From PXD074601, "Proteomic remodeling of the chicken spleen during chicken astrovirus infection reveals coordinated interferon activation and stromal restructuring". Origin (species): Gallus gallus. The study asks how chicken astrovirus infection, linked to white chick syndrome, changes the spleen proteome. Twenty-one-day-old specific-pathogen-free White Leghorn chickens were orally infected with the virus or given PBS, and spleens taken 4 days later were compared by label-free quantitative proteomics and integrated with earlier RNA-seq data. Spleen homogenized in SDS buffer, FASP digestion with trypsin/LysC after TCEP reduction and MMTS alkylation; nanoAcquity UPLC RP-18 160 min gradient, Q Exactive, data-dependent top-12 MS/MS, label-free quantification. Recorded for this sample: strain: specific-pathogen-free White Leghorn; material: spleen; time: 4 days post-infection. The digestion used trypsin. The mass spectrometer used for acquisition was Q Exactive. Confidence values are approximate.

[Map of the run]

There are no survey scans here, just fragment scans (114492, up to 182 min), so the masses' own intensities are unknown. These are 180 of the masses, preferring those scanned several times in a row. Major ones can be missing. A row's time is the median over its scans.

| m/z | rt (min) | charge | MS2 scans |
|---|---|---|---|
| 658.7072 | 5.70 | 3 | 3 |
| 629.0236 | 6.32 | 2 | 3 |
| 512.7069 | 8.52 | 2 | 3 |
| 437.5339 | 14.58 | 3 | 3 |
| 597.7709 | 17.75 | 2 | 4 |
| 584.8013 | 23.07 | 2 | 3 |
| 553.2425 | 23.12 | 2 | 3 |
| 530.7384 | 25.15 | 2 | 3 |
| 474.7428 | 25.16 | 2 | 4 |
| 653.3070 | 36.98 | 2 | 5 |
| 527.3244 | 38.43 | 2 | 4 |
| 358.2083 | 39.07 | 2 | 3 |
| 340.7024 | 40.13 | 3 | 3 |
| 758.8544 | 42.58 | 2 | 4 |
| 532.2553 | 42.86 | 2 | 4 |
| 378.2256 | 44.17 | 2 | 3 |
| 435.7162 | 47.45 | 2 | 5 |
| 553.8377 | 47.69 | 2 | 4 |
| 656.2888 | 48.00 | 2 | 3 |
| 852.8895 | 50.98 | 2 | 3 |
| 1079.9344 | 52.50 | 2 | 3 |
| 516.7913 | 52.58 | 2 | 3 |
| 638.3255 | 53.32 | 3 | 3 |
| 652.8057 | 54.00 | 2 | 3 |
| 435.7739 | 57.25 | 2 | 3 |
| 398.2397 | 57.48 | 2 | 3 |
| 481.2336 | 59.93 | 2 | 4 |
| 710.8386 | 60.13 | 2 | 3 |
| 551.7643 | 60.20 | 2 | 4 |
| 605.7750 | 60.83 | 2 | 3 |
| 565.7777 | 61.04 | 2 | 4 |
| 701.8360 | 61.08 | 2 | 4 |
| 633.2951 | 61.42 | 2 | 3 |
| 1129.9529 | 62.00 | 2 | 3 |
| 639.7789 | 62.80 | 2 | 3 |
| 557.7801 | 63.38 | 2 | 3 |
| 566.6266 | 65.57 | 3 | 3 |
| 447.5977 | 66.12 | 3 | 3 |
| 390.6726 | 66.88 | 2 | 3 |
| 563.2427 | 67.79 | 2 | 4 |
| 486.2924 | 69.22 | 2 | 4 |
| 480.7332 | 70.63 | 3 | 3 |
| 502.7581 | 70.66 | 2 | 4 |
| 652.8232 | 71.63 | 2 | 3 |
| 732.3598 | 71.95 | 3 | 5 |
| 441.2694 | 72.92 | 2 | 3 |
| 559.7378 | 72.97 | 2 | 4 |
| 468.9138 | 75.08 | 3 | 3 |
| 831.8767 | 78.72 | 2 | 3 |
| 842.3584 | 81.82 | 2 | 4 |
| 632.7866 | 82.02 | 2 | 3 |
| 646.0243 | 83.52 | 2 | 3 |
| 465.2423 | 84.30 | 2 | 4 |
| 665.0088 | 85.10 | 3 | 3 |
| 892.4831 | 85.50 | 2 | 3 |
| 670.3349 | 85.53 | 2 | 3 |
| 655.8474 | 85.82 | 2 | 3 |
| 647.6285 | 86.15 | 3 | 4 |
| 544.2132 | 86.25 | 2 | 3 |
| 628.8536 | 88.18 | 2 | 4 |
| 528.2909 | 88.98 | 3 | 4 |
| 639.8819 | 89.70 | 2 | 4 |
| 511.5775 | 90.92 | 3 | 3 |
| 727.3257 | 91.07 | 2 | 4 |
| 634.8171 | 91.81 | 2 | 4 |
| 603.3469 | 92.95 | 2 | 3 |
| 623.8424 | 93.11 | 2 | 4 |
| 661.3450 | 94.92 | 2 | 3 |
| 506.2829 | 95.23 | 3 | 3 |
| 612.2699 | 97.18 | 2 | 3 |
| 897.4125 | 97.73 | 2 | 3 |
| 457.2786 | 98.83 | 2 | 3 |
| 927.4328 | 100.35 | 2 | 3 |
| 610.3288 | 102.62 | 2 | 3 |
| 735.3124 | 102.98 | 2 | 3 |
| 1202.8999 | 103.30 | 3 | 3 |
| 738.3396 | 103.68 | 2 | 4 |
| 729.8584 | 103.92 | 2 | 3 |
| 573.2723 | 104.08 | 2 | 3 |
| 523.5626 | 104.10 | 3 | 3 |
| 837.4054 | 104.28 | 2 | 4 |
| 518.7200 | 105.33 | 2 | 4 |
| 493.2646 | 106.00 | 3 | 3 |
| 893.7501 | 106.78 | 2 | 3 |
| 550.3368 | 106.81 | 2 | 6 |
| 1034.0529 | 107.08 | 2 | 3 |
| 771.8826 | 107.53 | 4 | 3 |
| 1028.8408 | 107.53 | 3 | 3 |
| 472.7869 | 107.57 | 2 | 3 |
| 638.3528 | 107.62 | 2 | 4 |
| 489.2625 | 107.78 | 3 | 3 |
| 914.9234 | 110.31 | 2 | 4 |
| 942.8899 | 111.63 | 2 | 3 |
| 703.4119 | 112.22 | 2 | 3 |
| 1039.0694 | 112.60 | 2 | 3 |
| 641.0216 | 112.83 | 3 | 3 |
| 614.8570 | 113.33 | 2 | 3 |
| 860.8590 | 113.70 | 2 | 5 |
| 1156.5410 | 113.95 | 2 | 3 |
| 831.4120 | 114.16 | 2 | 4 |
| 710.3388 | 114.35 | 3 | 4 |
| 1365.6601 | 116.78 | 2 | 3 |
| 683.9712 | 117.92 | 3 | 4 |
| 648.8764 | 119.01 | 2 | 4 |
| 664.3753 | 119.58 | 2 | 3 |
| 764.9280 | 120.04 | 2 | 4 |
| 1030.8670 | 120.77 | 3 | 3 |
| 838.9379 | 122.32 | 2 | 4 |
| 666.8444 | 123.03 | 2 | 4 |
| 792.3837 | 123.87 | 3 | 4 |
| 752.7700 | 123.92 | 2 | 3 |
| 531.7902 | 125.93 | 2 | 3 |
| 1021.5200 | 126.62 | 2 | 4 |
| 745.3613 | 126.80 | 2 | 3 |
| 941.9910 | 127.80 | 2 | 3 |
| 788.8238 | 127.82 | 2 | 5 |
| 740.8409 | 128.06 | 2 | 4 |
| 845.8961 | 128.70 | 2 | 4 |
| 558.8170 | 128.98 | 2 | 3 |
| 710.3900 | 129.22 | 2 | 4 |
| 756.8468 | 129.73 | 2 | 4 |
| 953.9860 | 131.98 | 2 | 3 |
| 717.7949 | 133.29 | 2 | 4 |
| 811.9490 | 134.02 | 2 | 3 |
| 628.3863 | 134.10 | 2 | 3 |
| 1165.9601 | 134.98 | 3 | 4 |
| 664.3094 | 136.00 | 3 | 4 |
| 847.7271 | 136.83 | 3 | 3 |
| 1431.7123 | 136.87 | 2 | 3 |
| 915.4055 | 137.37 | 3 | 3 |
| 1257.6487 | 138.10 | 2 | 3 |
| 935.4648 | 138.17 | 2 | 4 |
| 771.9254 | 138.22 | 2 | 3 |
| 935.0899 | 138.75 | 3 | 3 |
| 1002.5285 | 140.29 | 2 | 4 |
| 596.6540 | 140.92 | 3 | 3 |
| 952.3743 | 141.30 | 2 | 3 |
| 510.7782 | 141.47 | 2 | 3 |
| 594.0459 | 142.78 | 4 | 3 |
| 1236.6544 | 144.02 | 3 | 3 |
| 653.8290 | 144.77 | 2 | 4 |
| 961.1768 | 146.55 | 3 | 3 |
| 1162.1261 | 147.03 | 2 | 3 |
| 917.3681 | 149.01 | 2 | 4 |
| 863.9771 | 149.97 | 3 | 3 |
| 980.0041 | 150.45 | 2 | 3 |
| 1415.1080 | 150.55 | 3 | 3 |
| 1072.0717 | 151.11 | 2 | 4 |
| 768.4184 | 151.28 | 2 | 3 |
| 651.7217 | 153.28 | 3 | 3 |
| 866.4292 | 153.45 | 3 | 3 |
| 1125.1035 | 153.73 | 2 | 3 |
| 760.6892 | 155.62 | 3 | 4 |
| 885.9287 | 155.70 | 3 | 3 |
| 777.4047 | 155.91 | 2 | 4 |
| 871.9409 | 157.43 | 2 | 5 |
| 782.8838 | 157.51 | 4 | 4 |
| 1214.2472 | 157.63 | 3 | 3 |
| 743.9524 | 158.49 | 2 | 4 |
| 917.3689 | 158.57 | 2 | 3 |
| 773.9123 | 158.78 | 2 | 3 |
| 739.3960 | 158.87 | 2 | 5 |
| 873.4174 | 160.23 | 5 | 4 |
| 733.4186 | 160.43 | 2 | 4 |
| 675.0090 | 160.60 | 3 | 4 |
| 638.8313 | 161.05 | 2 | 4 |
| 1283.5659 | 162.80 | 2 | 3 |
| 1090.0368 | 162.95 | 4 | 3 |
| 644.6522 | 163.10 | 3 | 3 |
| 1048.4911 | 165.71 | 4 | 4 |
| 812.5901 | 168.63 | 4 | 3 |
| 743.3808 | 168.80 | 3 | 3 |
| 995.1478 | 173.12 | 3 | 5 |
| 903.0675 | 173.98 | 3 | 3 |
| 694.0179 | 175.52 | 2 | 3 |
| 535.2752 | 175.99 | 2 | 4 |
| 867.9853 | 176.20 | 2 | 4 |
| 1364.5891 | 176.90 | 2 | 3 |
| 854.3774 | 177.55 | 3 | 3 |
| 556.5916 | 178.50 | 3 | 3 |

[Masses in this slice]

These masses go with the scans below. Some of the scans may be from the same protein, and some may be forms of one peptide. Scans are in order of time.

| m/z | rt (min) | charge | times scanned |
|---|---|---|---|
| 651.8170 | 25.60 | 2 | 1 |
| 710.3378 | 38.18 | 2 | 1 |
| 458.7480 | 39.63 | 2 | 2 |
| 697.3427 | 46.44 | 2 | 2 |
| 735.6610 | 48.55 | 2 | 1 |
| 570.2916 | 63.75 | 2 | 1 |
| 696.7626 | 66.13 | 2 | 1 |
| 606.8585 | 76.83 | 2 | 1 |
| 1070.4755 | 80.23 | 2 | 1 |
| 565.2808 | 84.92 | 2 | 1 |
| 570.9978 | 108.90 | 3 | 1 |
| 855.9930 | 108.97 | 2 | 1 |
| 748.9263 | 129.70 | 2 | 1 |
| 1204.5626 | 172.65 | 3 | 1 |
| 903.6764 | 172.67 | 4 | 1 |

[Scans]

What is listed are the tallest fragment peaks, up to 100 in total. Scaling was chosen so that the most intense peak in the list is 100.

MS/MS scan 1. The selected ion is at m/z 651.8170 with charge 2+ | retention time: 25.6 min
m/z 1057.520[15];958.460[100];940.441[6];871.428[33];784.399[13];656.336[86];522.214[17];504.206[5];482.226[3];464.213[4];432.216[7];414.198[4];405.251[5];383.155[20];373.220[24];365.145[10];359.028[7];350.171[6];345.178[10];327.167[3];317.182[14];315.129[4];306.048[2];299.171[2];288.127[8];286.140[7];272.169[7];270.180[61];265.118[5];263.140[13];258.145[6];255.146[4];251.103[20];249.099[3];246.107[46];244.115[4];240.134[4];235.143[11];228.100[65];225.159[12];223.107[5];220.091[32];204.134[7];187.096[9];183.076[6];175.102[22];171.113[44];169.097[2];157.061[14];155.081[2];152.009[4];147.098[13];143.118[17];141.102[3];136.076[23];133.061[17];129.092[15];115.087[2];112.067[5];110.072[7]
What each peak is: 272.169 y2, 373.220 y3, 656.336 y6, 784.399 y7, 871.428 y8, 958.460 y9, 1057.520 y10, 246.107 b3, 345.178 b4, 432.216 b5, 255.146 y2-NH3, 940.441 y9-H2O, 157.061 b2-H2O, 228.100 b3-H2O, 327.167 b4-H2O, 414.198 b5-H2O, 317.182 a4, 141.102 internal-PA-CO, 143.118 internal-AV-CO, 169.097 internal-PA, 171.113 internal-AV, 240.134 internal-SAV-H2O, 258.145 internal-SAV, 482.226 internal-PADTP
Hits:
  SSAVSSQPADTPR | 99%
Source protein: Protein FAM210A (FAM210A, Q5ZML6)

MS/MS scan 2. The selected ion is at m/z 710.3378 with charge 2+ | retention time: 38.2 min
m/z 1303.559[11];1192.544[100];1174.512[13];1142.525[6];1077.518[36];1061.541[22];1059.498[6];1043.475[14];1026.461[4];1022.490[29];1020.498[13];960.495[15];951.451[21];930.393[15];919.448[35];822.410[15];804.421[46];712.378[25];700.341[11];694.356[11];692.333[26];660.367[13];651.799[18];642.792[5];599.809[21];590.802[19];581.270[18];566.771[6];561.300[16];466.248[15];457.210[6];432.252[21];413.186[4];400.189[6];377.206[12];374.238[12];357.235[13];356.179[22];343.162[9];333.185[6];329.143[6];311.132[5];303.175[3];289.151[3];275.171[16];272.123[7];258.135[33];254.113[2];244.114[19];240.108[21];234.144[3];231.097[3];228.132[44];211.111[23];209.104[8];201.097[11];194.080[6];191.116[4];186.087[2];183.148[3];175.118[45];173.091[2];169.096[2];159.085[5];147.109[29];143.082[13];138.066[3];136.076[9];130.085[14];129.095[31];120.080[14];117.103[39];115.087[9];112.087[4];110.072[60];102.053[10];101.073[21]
What each peak is: 175.118 y1, 432.252 y4, 561.300 y5, 660.367 y6, 804.421 y8, 919.448 y9, 1020.498 y10, 1077.518 y11, 1192.544 y12, 228.132 b2, 343.162 b3, 1059.498 y11-H2O, 651.799 y13-H2O^2+, 211.111 b2-NH3, 112.087 imm R-NH3
Hits:
  VQDGTDGSVESAVR | 99%
Source protein: Tyrosine-protein phosphatase non-receptor type (PTPN2, A0A8V0X4H3)
Probable second peptide in the scan: AAEQAEQIDYQR [z=2] - 143.082 b2, 272.123 b3, 303.175 y2, 581.270 y4, 694.356 y5, 822.410 y6, 951.451 y7, 1022.490 y8

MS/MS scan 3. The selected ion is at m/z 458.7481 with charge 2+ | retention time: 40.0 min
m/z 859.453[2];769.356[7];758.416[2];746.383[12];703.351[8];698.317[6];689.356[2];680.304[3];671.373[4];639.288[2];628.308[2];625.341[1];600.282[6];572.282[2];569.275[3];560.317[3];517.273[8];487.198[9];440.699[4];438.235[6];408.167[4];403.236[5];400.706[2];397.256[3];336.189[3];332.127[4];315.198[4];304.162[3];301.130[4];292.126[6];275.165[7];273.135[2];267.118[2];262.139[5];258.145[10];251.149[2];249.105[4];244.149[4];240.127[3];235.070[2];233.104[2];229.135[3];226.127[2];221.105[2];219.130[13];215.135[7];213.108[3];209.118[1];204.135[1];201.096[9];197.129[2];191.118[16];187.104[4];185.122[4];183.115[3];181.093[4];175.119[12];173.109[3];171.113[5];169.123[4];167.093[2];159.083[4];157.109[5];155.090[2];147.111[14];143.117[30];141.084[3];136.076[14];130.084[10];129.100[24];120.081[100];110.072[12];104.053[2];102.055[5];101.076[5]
What each peak is: 147.111 y1, 397.256 y3, 560.317 y4, 689.356 y5, 746.383 y6, 859.453 y7, 171.113 b2, 130.084 y1-NH3, 639.288 b6-H2O, 143.117 a2, 102.055 imm E, 110.072 imm H, 136.076 imm Y
Hits:
  GLGEYHIK | 99%
Source protein: SGT1 homolog, MIS12 kinetochore complex assembly cochaperone (SUGT1, A0A8V0X843)

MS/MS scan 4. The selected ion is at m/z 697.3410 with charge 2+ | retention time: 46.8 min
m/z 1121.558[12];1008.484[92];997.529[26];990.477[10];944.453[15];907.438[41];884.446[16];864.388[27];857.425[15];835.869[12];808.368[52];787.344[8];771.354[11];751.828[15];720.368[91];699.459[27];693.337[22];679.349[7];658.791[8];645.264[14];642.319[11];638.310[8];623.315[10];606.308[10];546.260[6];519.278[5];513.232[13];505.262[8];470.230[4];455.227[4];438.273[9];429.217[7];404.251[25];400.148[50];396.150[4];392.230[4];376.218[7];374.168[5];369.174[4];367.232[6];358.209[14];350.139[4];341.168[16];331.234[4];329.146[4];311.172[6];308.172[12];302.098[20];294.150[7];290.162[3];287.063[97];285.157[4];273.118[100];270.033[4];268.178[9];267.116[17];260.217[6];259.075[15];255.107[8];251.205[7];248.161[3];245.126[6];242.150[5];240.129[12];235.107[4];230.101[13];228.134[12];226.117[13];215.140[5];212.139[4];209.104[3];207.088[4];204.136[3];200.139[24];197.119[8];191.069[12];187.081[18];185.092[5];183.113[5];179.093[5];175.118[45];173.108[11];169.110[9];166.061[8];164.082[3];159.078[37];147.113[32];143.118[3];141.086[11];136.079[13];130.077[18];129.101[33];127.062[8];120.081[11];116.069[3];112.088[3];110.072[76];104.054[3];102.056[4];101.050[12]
What each peak is: 147.113 y1, 404.251 y4, 519.278 y5, 606.308 y6, 693.337 y7, 808.368 y8, 907.438 y9, 1008.484 y10, 1121.558 y11, 159.078 b2, 273.118 b3, 129.101 y1-H2O, 990.477 y10-H2O, 638.310 y13-NH3^2+, 255.107 b3-H2O, 369.174 b4-NH3, 470.230 b5-NH3, 771.354 b8-NH3, 245.126 a3, 285.157 internal-GNI
Hits:
  TGNITVDSSDGSLK | 99%
Source protein: Family with sequence similarity 185 member A (FAM185A, A0A8V0Y2G3)
Probable second peptide in the scan: ADDFSHPAYVDR [z=2] - 175.118 y1, 302.098 b3, 623.315 y5, 720.368 y6, 857.425 y7, 944.453 y8

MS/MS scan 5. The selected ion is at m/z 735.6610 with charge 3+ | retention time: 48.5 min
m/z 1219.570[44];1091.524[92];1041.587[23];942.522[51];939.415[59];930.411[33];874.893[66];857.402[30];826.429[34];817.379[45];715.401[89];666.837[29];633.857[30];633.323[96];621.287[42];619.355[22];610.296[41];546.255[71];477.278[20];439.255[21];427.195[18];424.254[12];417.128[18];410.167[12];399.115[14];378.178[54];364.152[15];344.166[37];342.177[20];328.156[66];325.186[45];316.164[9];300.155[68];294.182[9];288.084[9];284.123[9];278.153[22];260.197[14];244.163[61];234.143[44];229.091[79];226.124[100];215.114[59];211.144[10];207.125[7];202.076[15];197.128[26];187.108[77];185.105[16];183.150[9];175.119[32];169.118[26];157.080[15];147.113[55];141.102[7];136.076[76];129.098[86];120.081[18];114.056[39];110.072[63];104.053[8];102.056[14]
What each peak is: 147.113 y1, 234.143 y2, 633.323 y7, 857.402 y9, 1091.524 y11, 546.255 y11^2+, 1219.570 y13, 610.296 y13^2+, 666.837 y14^2+, 817.379 y17^2+, 874.893 y18^2+, 939.415 y19^2+, 114.056 b1, 328.156 b3, 930.411 y19-H2O^2+, 300.155 a3, 288.084 internal-DGD, 417.128 internal-EDGD, 102.056 imm E, 110.072 imm H
Hits:
  [Acetyl]-ADVEDGDELGAPHSHPGSSASK | 99%
Source protein: RING-box protein 2 (RCJMB04_19l23, Q5ZJA0)

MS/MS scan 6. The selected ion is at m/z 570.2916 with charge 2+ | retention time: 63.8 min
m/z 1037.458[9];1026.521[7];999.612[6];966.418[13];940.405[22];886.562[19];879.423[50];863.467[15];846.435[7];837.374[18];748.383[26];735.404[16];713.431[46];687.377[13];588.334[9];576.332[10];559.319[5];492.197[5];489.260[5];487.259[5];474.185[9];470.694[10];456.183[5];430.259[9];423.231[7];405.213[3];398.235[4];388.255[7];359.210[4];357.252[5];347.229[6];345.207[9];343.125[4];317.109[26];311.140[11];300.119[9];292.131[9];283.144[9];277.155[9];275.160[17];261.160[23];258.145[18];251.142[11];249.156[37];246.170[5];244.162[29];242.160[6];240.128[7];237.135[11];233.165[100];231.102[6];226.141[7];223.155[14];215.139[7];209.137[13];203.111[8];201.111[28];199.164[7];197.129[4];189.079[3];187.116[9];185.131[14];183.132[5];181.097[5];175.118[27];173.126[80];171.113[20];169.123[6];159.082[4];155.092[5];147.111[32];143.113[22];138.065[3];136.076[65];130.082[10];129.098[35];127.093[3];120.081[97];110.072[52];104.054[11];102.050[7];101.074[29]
What each peak is: 147.111 y1, 388.255 y3, 576.332 y5, 748.383 y7, 879.423 y8, 261.160 b2, 258.145 y2-NH3, 233.165 a2, 104.054 imm M, 120.081 imm F
Hits:
  FIMGDSTIQK | 75%
Source protein: Tyrosine-protein phosphatase non-receptor type (PTPN2, A0A8V0X4H3), if the peptide is right

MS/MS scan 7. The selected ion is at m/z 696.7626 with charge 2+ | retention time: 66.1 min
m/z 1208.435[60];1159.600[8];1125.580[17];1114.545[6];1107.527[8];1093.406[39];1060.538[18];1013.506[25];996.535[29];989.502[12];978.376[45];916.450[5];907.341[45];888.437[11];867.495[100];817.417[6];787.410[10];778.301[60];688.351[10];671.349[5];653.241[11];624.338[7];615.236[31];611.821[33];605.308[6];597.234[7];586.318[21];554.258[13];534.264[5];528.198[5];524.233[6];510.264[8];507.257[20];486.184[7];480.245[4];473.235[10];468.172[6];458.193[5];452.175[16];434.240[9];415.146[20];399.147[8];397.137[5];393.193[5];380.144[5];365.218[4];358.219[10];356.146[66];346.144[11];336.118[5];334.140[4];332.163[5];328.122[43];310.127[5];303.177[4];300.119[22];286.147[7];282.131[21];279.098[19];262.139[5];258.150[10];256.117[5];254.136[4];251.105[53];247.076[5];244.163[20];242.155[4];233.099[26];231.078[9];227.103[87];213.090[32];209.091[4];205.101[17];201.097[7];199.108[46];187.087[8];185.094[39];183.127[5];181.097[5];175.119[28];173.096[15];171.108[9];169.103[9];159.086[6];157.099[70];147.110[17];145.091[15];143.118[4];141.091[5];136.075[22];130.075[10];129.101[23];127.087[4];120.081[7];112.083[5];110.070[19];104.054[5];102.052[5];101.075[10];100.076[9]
What each peak is: 175.119 y1, 303.177 y2, 452.175 y3, 907.341 y6, 978.376 y7, 1093.406 y8, 1208.435 y9, 653.241 y10^2+, 185.094 b2, 300.119 b3, 415.146 b4, 486.184 b5, 286.147 y2-NH3, 397.137 b4-H2O, 468.172 b5-H2O, 157.099 a2, 136.075 imm Y
Hits:
  SPDDAEYYC[Methylthio]QR | 99%
Source protein: SGT1 homolog, MIS12 kinetochore complex assembly cochaperone (SUGT1, A0A8V0X843)

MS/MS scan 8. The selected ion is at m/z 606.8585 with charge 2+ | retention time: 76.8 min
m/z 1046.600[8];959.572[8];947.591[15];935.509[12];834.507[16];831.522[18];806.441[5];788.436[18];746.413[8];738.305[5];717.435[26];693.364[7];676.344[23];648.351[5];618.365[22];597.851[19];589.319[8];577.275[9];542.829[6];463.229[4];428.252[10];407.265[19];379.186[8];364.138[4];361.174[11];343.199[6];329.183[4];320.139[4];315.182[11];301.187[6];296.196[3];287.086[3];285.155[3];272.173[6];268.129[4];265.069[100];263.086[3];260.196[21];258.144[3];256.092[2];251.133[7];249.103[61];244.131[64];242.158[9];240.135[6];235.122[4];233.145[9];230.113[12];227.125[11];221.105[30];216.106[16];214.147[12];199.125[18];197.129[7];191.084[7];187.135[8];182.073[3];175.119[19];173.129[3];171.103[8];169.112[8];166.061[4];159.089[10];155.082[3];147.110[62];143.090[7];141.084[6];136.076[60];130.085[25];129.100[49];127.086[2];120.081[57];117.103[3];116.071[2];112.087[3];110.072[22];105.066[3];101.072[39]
What each peak is: 147.110 y1, 260.196 y2, 407.265 y3, 834.507 y7, 947.591 y8, 542.829 y9^2+, 693.364 b6, 806.441 b7, 130.085 y1-NH3, 463.229 b4-NH3, 577.275 b5-NH3, 676.344 b6-NH3, 788.436 b7-H2O, 935.509 b8-H2O, 101.072 a1, 597.851 precursor-H2O^2+, 329.183 internal-LTN, 428.252 internal-LTNV, 110.072 imm H, 120.081 imm F
Hits:
  QHLTNVIFIK | 99%
Source protein: Eukaryotic translation elongation factor 1 epsilon-1 (EEF1E1, A0A8V0YGI8)

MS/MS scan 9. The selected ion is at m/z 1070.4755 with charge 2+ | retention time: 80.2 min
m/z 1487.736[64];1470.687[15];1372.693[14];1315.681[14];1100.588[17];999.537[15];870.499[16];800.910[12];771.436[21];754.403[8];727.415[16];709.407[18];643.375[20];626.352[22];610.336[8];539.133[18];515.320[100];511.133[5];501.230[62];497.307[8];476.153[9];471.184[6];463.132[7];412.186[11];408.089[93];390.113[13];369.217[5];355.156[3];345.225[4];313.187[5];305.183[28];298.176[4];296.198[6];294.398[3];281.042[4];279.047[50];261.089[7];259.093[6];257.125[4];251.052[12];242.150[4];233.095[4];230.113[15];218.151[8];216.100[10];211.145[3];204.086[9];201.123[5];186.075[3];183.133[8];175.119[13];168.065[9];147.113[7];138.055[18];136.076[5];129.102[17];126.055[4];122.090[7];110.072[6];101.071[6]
What each peak is: 147.113 y1, 218.151 y2, 305.183 y3, 515.320 y5, 643.375 y6, 771.436 y7, 870.499 y8, 999.537 y9, 1100.588 y10, 1315.681 y12, 1372.693 y13, 1487.736 y14, 800.910 y15^2+, 279.047 b2, 408.089 b3, 539.133 b4, 129.102 y1-H2O, 201.123 y2-NH3, 497.307 y5-H2O, 626.352 y6-NH3, 754.403 y7-NH3, 1470.687 y14-NH3, 251.052 a2, 511.133 a4, 211.145 internal-PL, 230.113 internal-QT, 233.095 internal-EM-CO, 257.125 internal-QQ, 259.093 internal-EE, 261.089 internal-EM, 298.176 internal-PLS, 101.071 imm Q
Hits:
  C[Methylthio]EEMLN[Deamidated]GSQTEVQQPLSAK via the M+1 peak | 90%
Source protein: SGT1 homolog, MIS12 kinetochore complex assembly cochaperone (SUGT1, A0A8V0X843)

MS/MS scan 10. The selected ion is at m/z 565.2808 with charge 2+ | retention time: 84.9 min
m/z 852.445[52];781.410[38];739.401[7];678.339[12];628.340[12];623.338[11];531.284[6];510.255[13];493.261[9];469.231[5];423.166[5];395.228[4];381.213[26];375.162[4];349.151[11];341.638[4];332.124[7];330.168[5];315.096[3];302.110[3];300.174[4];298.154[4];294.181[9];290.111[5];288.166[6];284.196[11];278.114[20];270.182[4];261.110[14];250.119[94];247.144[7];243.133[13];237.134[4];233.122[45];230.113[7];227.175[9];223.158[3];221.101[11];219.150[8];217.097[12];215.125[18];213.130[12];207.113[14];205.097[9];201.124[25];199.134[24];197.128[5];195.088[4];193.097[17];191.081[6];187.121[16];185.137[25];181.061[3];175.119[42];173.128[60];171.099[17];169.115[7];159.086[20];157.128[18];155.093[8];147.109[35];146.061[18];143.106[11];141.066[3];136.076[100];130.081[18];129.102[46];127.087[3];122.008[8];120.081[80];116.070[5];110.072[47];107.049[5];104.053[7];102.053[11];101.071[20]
What each peak is: 294.181 y2, 381.213 y3, 510.255 y4, 623.338 y5, 781.410 y7, 852.445 y8, 278.114 b2, 349.151 b3, 129.102 y1-H2O, 332.124 b3-NH3, 250.119 a2, 230.113 internal-ASA, 330.168 internal-LES, 102.053 imm E, 120.081 imm F, 136.076 imm Y
Hits:
  NYASALESFK | 99%
Source protein: SGT1 homolog, MIS12 kinetochore complex assembly cochaperone (SUGT1, A0A8V0X843)

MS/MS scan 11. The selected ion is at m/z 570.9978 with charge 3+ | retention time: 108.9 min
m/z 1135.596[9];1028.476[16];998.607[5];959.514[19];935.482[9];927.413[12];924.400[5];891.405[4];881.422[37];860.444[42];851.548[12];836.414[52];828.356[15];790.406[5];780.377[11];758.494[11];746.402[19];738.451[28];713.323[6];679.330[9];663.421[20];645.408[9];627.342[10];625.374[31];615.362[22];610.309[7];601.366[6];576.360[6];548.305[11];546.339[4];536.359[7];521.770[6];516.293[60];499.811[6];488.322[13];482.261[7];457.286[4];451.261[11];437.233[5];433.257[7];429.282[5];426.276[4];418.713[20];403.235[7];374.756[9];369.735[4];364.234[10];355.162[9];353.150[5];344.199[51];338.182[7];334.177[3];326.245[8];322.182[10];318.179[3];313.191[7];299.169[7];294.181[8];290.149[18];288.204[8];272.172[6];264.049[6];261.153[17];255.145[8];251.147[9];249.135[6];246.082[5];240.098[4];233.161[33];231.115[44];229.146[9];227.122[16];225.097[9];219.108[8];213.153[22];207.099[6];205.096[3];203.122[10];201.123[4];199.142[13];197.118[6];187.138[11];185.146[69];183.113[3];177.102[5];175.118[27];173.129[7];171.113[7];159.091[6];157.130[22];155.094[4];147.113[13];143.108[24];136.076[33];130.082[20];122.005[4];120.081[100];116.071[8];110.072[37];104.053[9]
What each peak is: 147.113 y1, 294.181 y2, 482.261 y4, 610.309 y5, 836.414 y7, 418.713 y7^2+, 935.482 y8, 1135.596 y10, 326.245 b3, 663.421 b6, 615.362 b11^2+, 645.408 b6-H2O, 758.494 b7-H2O, 429.282 b8-H2O^2+, 338.182 internal-LHS, 355.162 internal-PEQ, 364.234 internal-LLH, 110.072 imm H, 120.081 imm F
Hits:
  LVLLHSIVPEQSTFK | 99%
Source protein: SGT1 homolog, MIS12 kinetochore complex assembly cochaperone (SUGT1, A0A8V0X843)

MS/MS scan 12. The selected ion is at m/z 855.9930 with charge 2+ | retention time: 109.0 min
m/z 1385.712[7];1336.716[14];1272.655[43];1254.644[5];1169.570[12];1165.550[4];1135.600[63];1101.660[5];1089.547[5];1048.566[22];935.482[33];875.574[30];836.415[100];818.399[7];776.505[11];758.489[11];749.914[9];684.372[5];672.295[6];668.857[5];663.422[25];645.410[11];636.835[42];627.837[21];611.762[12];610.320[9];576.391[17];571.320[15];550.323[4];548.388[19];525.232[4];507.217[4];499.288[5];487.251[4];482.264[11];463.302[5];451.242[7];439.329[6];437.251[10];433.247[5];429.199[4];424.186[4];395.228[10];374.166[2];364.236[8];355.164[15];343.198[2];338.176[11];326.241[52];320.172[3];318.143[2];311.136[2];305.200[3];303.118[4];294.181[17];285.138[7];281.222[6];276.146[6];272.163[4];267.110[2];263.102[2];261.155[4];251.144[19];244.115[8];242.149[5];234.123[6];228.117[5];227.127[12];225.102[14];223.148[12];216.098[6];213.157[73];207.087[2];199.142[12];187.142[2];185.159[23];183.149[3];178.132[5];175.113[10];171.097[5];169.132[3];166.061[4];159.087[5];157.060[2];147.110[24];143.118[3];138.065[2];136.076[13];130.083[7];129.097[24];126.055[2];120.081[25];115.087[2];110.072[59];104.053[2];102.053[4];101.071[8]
The same neutral mass as scan 11, in a different charge state and at about the same time. Shared peaks include scan 11's b3, b6, y2, y4, y5, y7, y8 and y10.
What each peak is: 294.181 y2, 395.228 y3, 482.264 y4, 610.320 y5, 836.415 y7, 935.482 y8, 1048.566 y9, 1135.600 y10, 1272.655 y11, 636.835 y11^2+, 749.914 y13^2+, 213.157 b2, 326.241 b3, 439.329 b4, 576.391 b5, 663.422 b6, 776.505 b7, 875.574 b8, 1101.660 b10, 818.399 y7-H2O, 1254.644 y11-H2O, 627.837 y11-H2O^2+, 684.372 y12-H2O^2+, 645.410 b6-H2O, 758.489 b7-H2O, 216.098 internal-QS, 355.164 internal-PEQ, 364.236 internal-LLH, 437.251 internal-HSIV, 463.302 internal-VLLH, 101.071 imm Q, 110.072 imm H, 120.081 imm F
Hits:
  LVLLHSIVPEQSTFK | 99%
Source protein: SGT1 homolog, MIS12 kinetochore complex assembly cochaperone (SUGT1, A0A8V0X843)

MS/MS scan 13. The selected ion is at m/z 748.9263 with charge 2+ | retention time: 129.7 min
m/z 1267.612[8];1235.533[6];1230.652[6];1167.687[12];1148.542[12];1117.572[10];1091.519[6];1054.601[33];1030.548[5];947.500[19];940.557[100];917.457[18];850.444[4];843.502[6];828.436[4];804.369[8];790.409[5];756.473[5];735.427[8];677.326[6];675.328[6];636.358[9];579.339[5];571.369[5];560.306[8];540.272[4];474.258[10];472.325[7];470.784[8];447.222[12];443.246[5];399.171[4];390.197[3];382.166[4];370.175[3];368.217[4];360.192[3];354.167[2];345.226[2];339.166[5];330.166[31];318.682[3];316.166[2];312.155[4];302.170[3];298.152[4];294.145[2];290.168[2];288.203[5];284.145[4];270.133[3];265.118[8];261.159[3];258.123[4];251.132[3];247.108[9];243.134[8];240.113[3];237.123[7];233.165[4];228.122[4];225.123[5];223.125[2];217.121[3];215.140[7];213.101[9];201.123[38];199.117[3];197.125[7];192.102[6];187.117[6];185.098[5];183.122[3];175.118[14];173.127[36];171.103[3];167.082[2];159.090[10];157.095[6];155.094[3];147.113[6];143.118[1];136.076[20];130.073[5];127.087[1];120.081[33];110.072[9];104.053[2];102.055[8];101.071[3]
What each peak is: 175.118 y1, 288.203 y2, 472.325 y4, 756.473 y7, 843.502 y8, 940.557 y9, 470.784 y9^2+, 1054.601 y10, 1167.687 y11, 201.123 b2, 330.166 b3, 443.246 b4, 312.155 b3-H2O, 540.272 b5-NH3, 173.127 a2, 302.170 a3, 215.140 internal-LE-CO, 225.123 internal-LE-H2O, 243.134 internal-LE, 370.175 internal-PSNA, 102.055 imm E
Hits:
  SLELNPSNAVALLR | 99%
Source protein: SGT1 homolog, MIS12 kinetochore complex assembly cochaperone (SUGT1, A0A8V0X843)
Probable second peptide in the scan: YTLSILEDIGGGEK [z=2] - 147.113 y1, 265.118 b2, 390.197 y4, 447.222 y5, 560.306 y6, 675.328 y7, 804.369 y8, 917.457 y9, 1030.548 y10, 1117.572 y11, 1230.652 y12

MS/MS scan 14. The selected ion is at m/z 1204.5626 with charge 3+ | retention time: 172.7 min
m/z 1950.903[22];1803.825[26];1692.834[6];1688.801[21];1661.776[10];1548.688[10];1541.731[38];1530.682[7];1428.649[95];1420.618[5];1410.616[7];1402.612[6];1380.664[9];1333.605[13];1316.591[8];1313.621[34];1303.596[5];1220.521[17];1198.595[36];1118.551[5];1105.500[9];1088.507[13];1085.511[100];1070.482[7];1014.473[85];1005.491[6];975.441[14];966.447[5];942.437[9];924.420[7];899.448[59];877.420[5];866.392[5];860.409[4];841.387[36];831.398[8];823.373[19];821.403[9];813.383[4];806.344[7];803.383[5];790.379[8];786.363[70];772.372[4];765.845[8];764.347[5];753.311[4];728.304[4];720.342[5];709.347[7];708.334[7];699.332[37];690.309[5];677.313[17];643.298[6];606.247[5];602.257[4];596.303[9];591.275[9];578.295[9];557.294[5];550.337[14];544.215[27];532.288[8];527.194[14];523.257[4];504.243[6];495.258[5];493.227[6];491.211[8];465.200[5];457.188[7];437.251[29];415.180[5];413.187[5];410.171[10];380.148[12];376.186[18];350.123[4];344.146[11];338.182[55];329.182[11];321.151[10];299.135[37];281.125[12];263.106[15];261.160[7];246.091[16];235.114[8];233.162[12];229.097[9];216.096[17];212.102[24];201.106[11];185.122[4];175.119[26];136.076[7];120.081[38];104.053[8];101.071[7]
What each peak is: 175.119 y1, 338.182 y2, 437.251 y3, 550.337 y4, 699.332 y5, 786.363 y6, 899.448 y7, 1014.473 y8, 1085.511 y9, 1198.595 y10, 1313.621 y11, 1428.649 y12, 1541.731 y13, 1688.801 y14, 1803.825 y15, 1950.903 y16, 246.091 b2, 457.188 b4, 544.215 b5, 728.304 b7, 841.387 b8, 942.437 b9, 1105.500 b10, 1220.521 b11, 1333.605 b12, 1548.688 b14, 1661.776 b15, 527.194 b5-NH3, 823.373 b8-H2O, 924.420 b9-H2O, 1316.591 b12-NH3, 1530.682 b14-H2O, 212.102 internal-NP, 216.096 internal-SQ, 261.160 internal-LF, 281.125 internal-PNS-H2O, 299.135 internal-PNS, 329.182 internal-ISQ, 344.146 internal-IDD, 350.123 internal-LSC[Methylthio], 376.186 internal-LFD, 380.148 internal-TYD, 410.171 internal-FDF, 415.180 internal-DDLA, 491.211 internal-DFID, 493.227 internal-ITYD, 504.243 internal-QLFD, 523.257 internal-LFDF, 596.303 internal-PNSPSI, 677.313 internal-PSITYD, 101.071 imm Q, 104.053 imm M, 120.081 imm F, 136.076 imm Y
Hits:
  MNPNSPSITYDISQLFDFIDDLADLSC[Methylthio]LVYR | 99%
Source protein: Enhancer of rudimentary homolog (ERH, A0A8V0ZKL5)

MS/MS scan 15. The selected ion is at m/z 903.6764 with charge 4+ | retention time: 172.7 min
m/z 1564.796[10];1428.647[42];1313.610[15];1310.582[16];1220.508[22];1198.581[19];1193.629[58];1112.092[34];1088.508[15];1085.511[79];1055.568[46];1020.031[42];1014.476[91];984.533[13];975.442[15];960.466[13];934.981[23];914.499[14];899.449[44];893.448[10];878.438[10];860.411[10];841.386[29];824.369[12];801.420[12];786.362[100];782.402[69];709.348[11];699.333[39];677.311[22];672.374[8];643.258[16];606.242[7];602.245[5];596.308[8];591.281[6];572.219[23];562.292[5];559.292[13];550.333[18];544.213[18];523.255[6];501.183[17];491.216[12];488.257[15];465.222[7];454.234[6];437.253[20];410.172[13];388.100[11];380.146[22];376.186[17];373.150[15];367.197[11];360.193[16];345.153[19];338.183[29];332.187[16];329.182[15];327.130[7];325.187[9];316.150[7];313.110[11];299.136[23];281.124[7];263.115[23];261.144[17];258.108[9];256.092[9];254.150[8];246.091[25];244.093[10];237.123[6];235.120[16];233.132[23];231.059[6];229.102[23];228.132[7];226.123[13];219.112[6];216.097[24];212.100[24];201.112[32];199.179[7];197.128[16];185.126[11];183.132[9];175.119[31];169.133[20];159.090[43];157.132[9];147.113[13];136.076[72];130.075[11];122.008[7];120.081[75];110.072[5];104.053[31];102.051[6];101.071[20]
The same neutral mass as scan 14, in a different charge state and at about the same time. The peaks in common include scan 14's y5, y6, y7, y8, y9, y10, y11 and y12.
What each peak is: 175.119 y1, 338.183 y2, 437.253 y3, 550.333 y4, 699.333 y5, 786.362 y6, 899.449 y7, 1014.476 y8, 1085.511 y9, 1198.581 y10, 1313.610 y11, 1428.647 y12, 246.091 b2, 544.213 b5, 841.386 b8, 591.281 y10-NH3^2+, 824.369 b8-NH3, 281.124 internal-PNS-H2O, 299.136 internal-PNS, 316.150 internal-DIS, 329.182 internal-ISQ, 376.186 internal-LFD, 380.146 internal-TYD, 410.172 internal-FDF, 491.216 internal-DFID, 523.255 internal-LFDF, 677.311 internal-PSITYD, 101.071 imm Q, 104.053 imm M, 120.081 imm F, 136.076 imm Y
Hits:
  MNPNSPSITYDISQLFDFIDDLADLSC[Methylthio]LVYR | 99%
Source protein: Enhancer of rudimentary homolog (ERH, A0A8V0ZKL5)

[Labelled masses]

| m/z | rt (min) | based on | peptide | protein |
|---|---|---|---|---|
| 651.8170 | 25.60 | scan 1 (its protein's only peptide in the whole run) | SSAVSSQPADTPR | FAM210A (rests on one peptide) |
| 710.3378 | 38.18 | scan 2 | VQDGTDGSVESAVR | PTPN2 |
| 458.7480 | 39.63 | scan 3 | GLGEYHIK | SUGT1 |
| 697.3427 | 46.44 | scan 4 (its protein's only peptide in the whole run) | TGNITVDSSDGSLK | FAM185A (rests on one peptide) |
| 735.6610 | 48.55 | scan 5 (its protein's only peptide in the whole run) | [Acetyl]-ADVEDGDELGAPHSHPGSSASK | RING-box protein 2 (Q5ZJA0) (rests on one peptide) |
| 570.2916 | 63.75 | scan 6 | FIMGDSTIQK (uncertain) | PTPN2, if the peptide is right |
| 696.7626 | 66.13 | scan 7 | SPDDAEYYC[Methylthio]QR | SUGT1 |
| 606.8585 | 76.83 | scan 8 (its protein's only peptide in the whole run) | QHLTNVIFIK | EEF1E1 (rests on one peptide) |
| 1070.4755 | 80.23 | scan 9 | C[Methylthio]EEMLN[Deamidated]GSQTEVQQPLSAK via the M+1 peak | SUGT1 |
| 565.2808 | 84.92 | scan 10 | NYASALESFK | SUGT1 |
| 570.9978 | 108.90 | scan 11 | LVLLHSIVPEQSTFK | SUGT1 |
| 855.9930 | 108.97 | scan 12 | LVLLHSIVPEQSTFK | SUGT1 |
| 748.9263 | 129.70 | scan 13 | SLELNPSNAVALLR | SUGT1 |
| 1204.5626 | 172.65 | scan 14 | MNPNSPSITYDISQLFDFIDDLADLSC[Methylthio]LVYR | ERH |
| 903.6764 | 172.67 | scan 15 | MNPNSPSITYDISQLFDFIDDLADLSC[Methylthio]LVYR | ERH |

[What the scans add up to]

- Scans 3, 7, 9, 10, 11, 12 and 13: 6 peptides of SGT1 homolog, MIS12 kinetochore complex assembly cochaperone (SUGT1, A0A8V0X843). These scans cover residues 34-44, 64-77, 79-96, 115-133 and 184-198 of its 332 residues.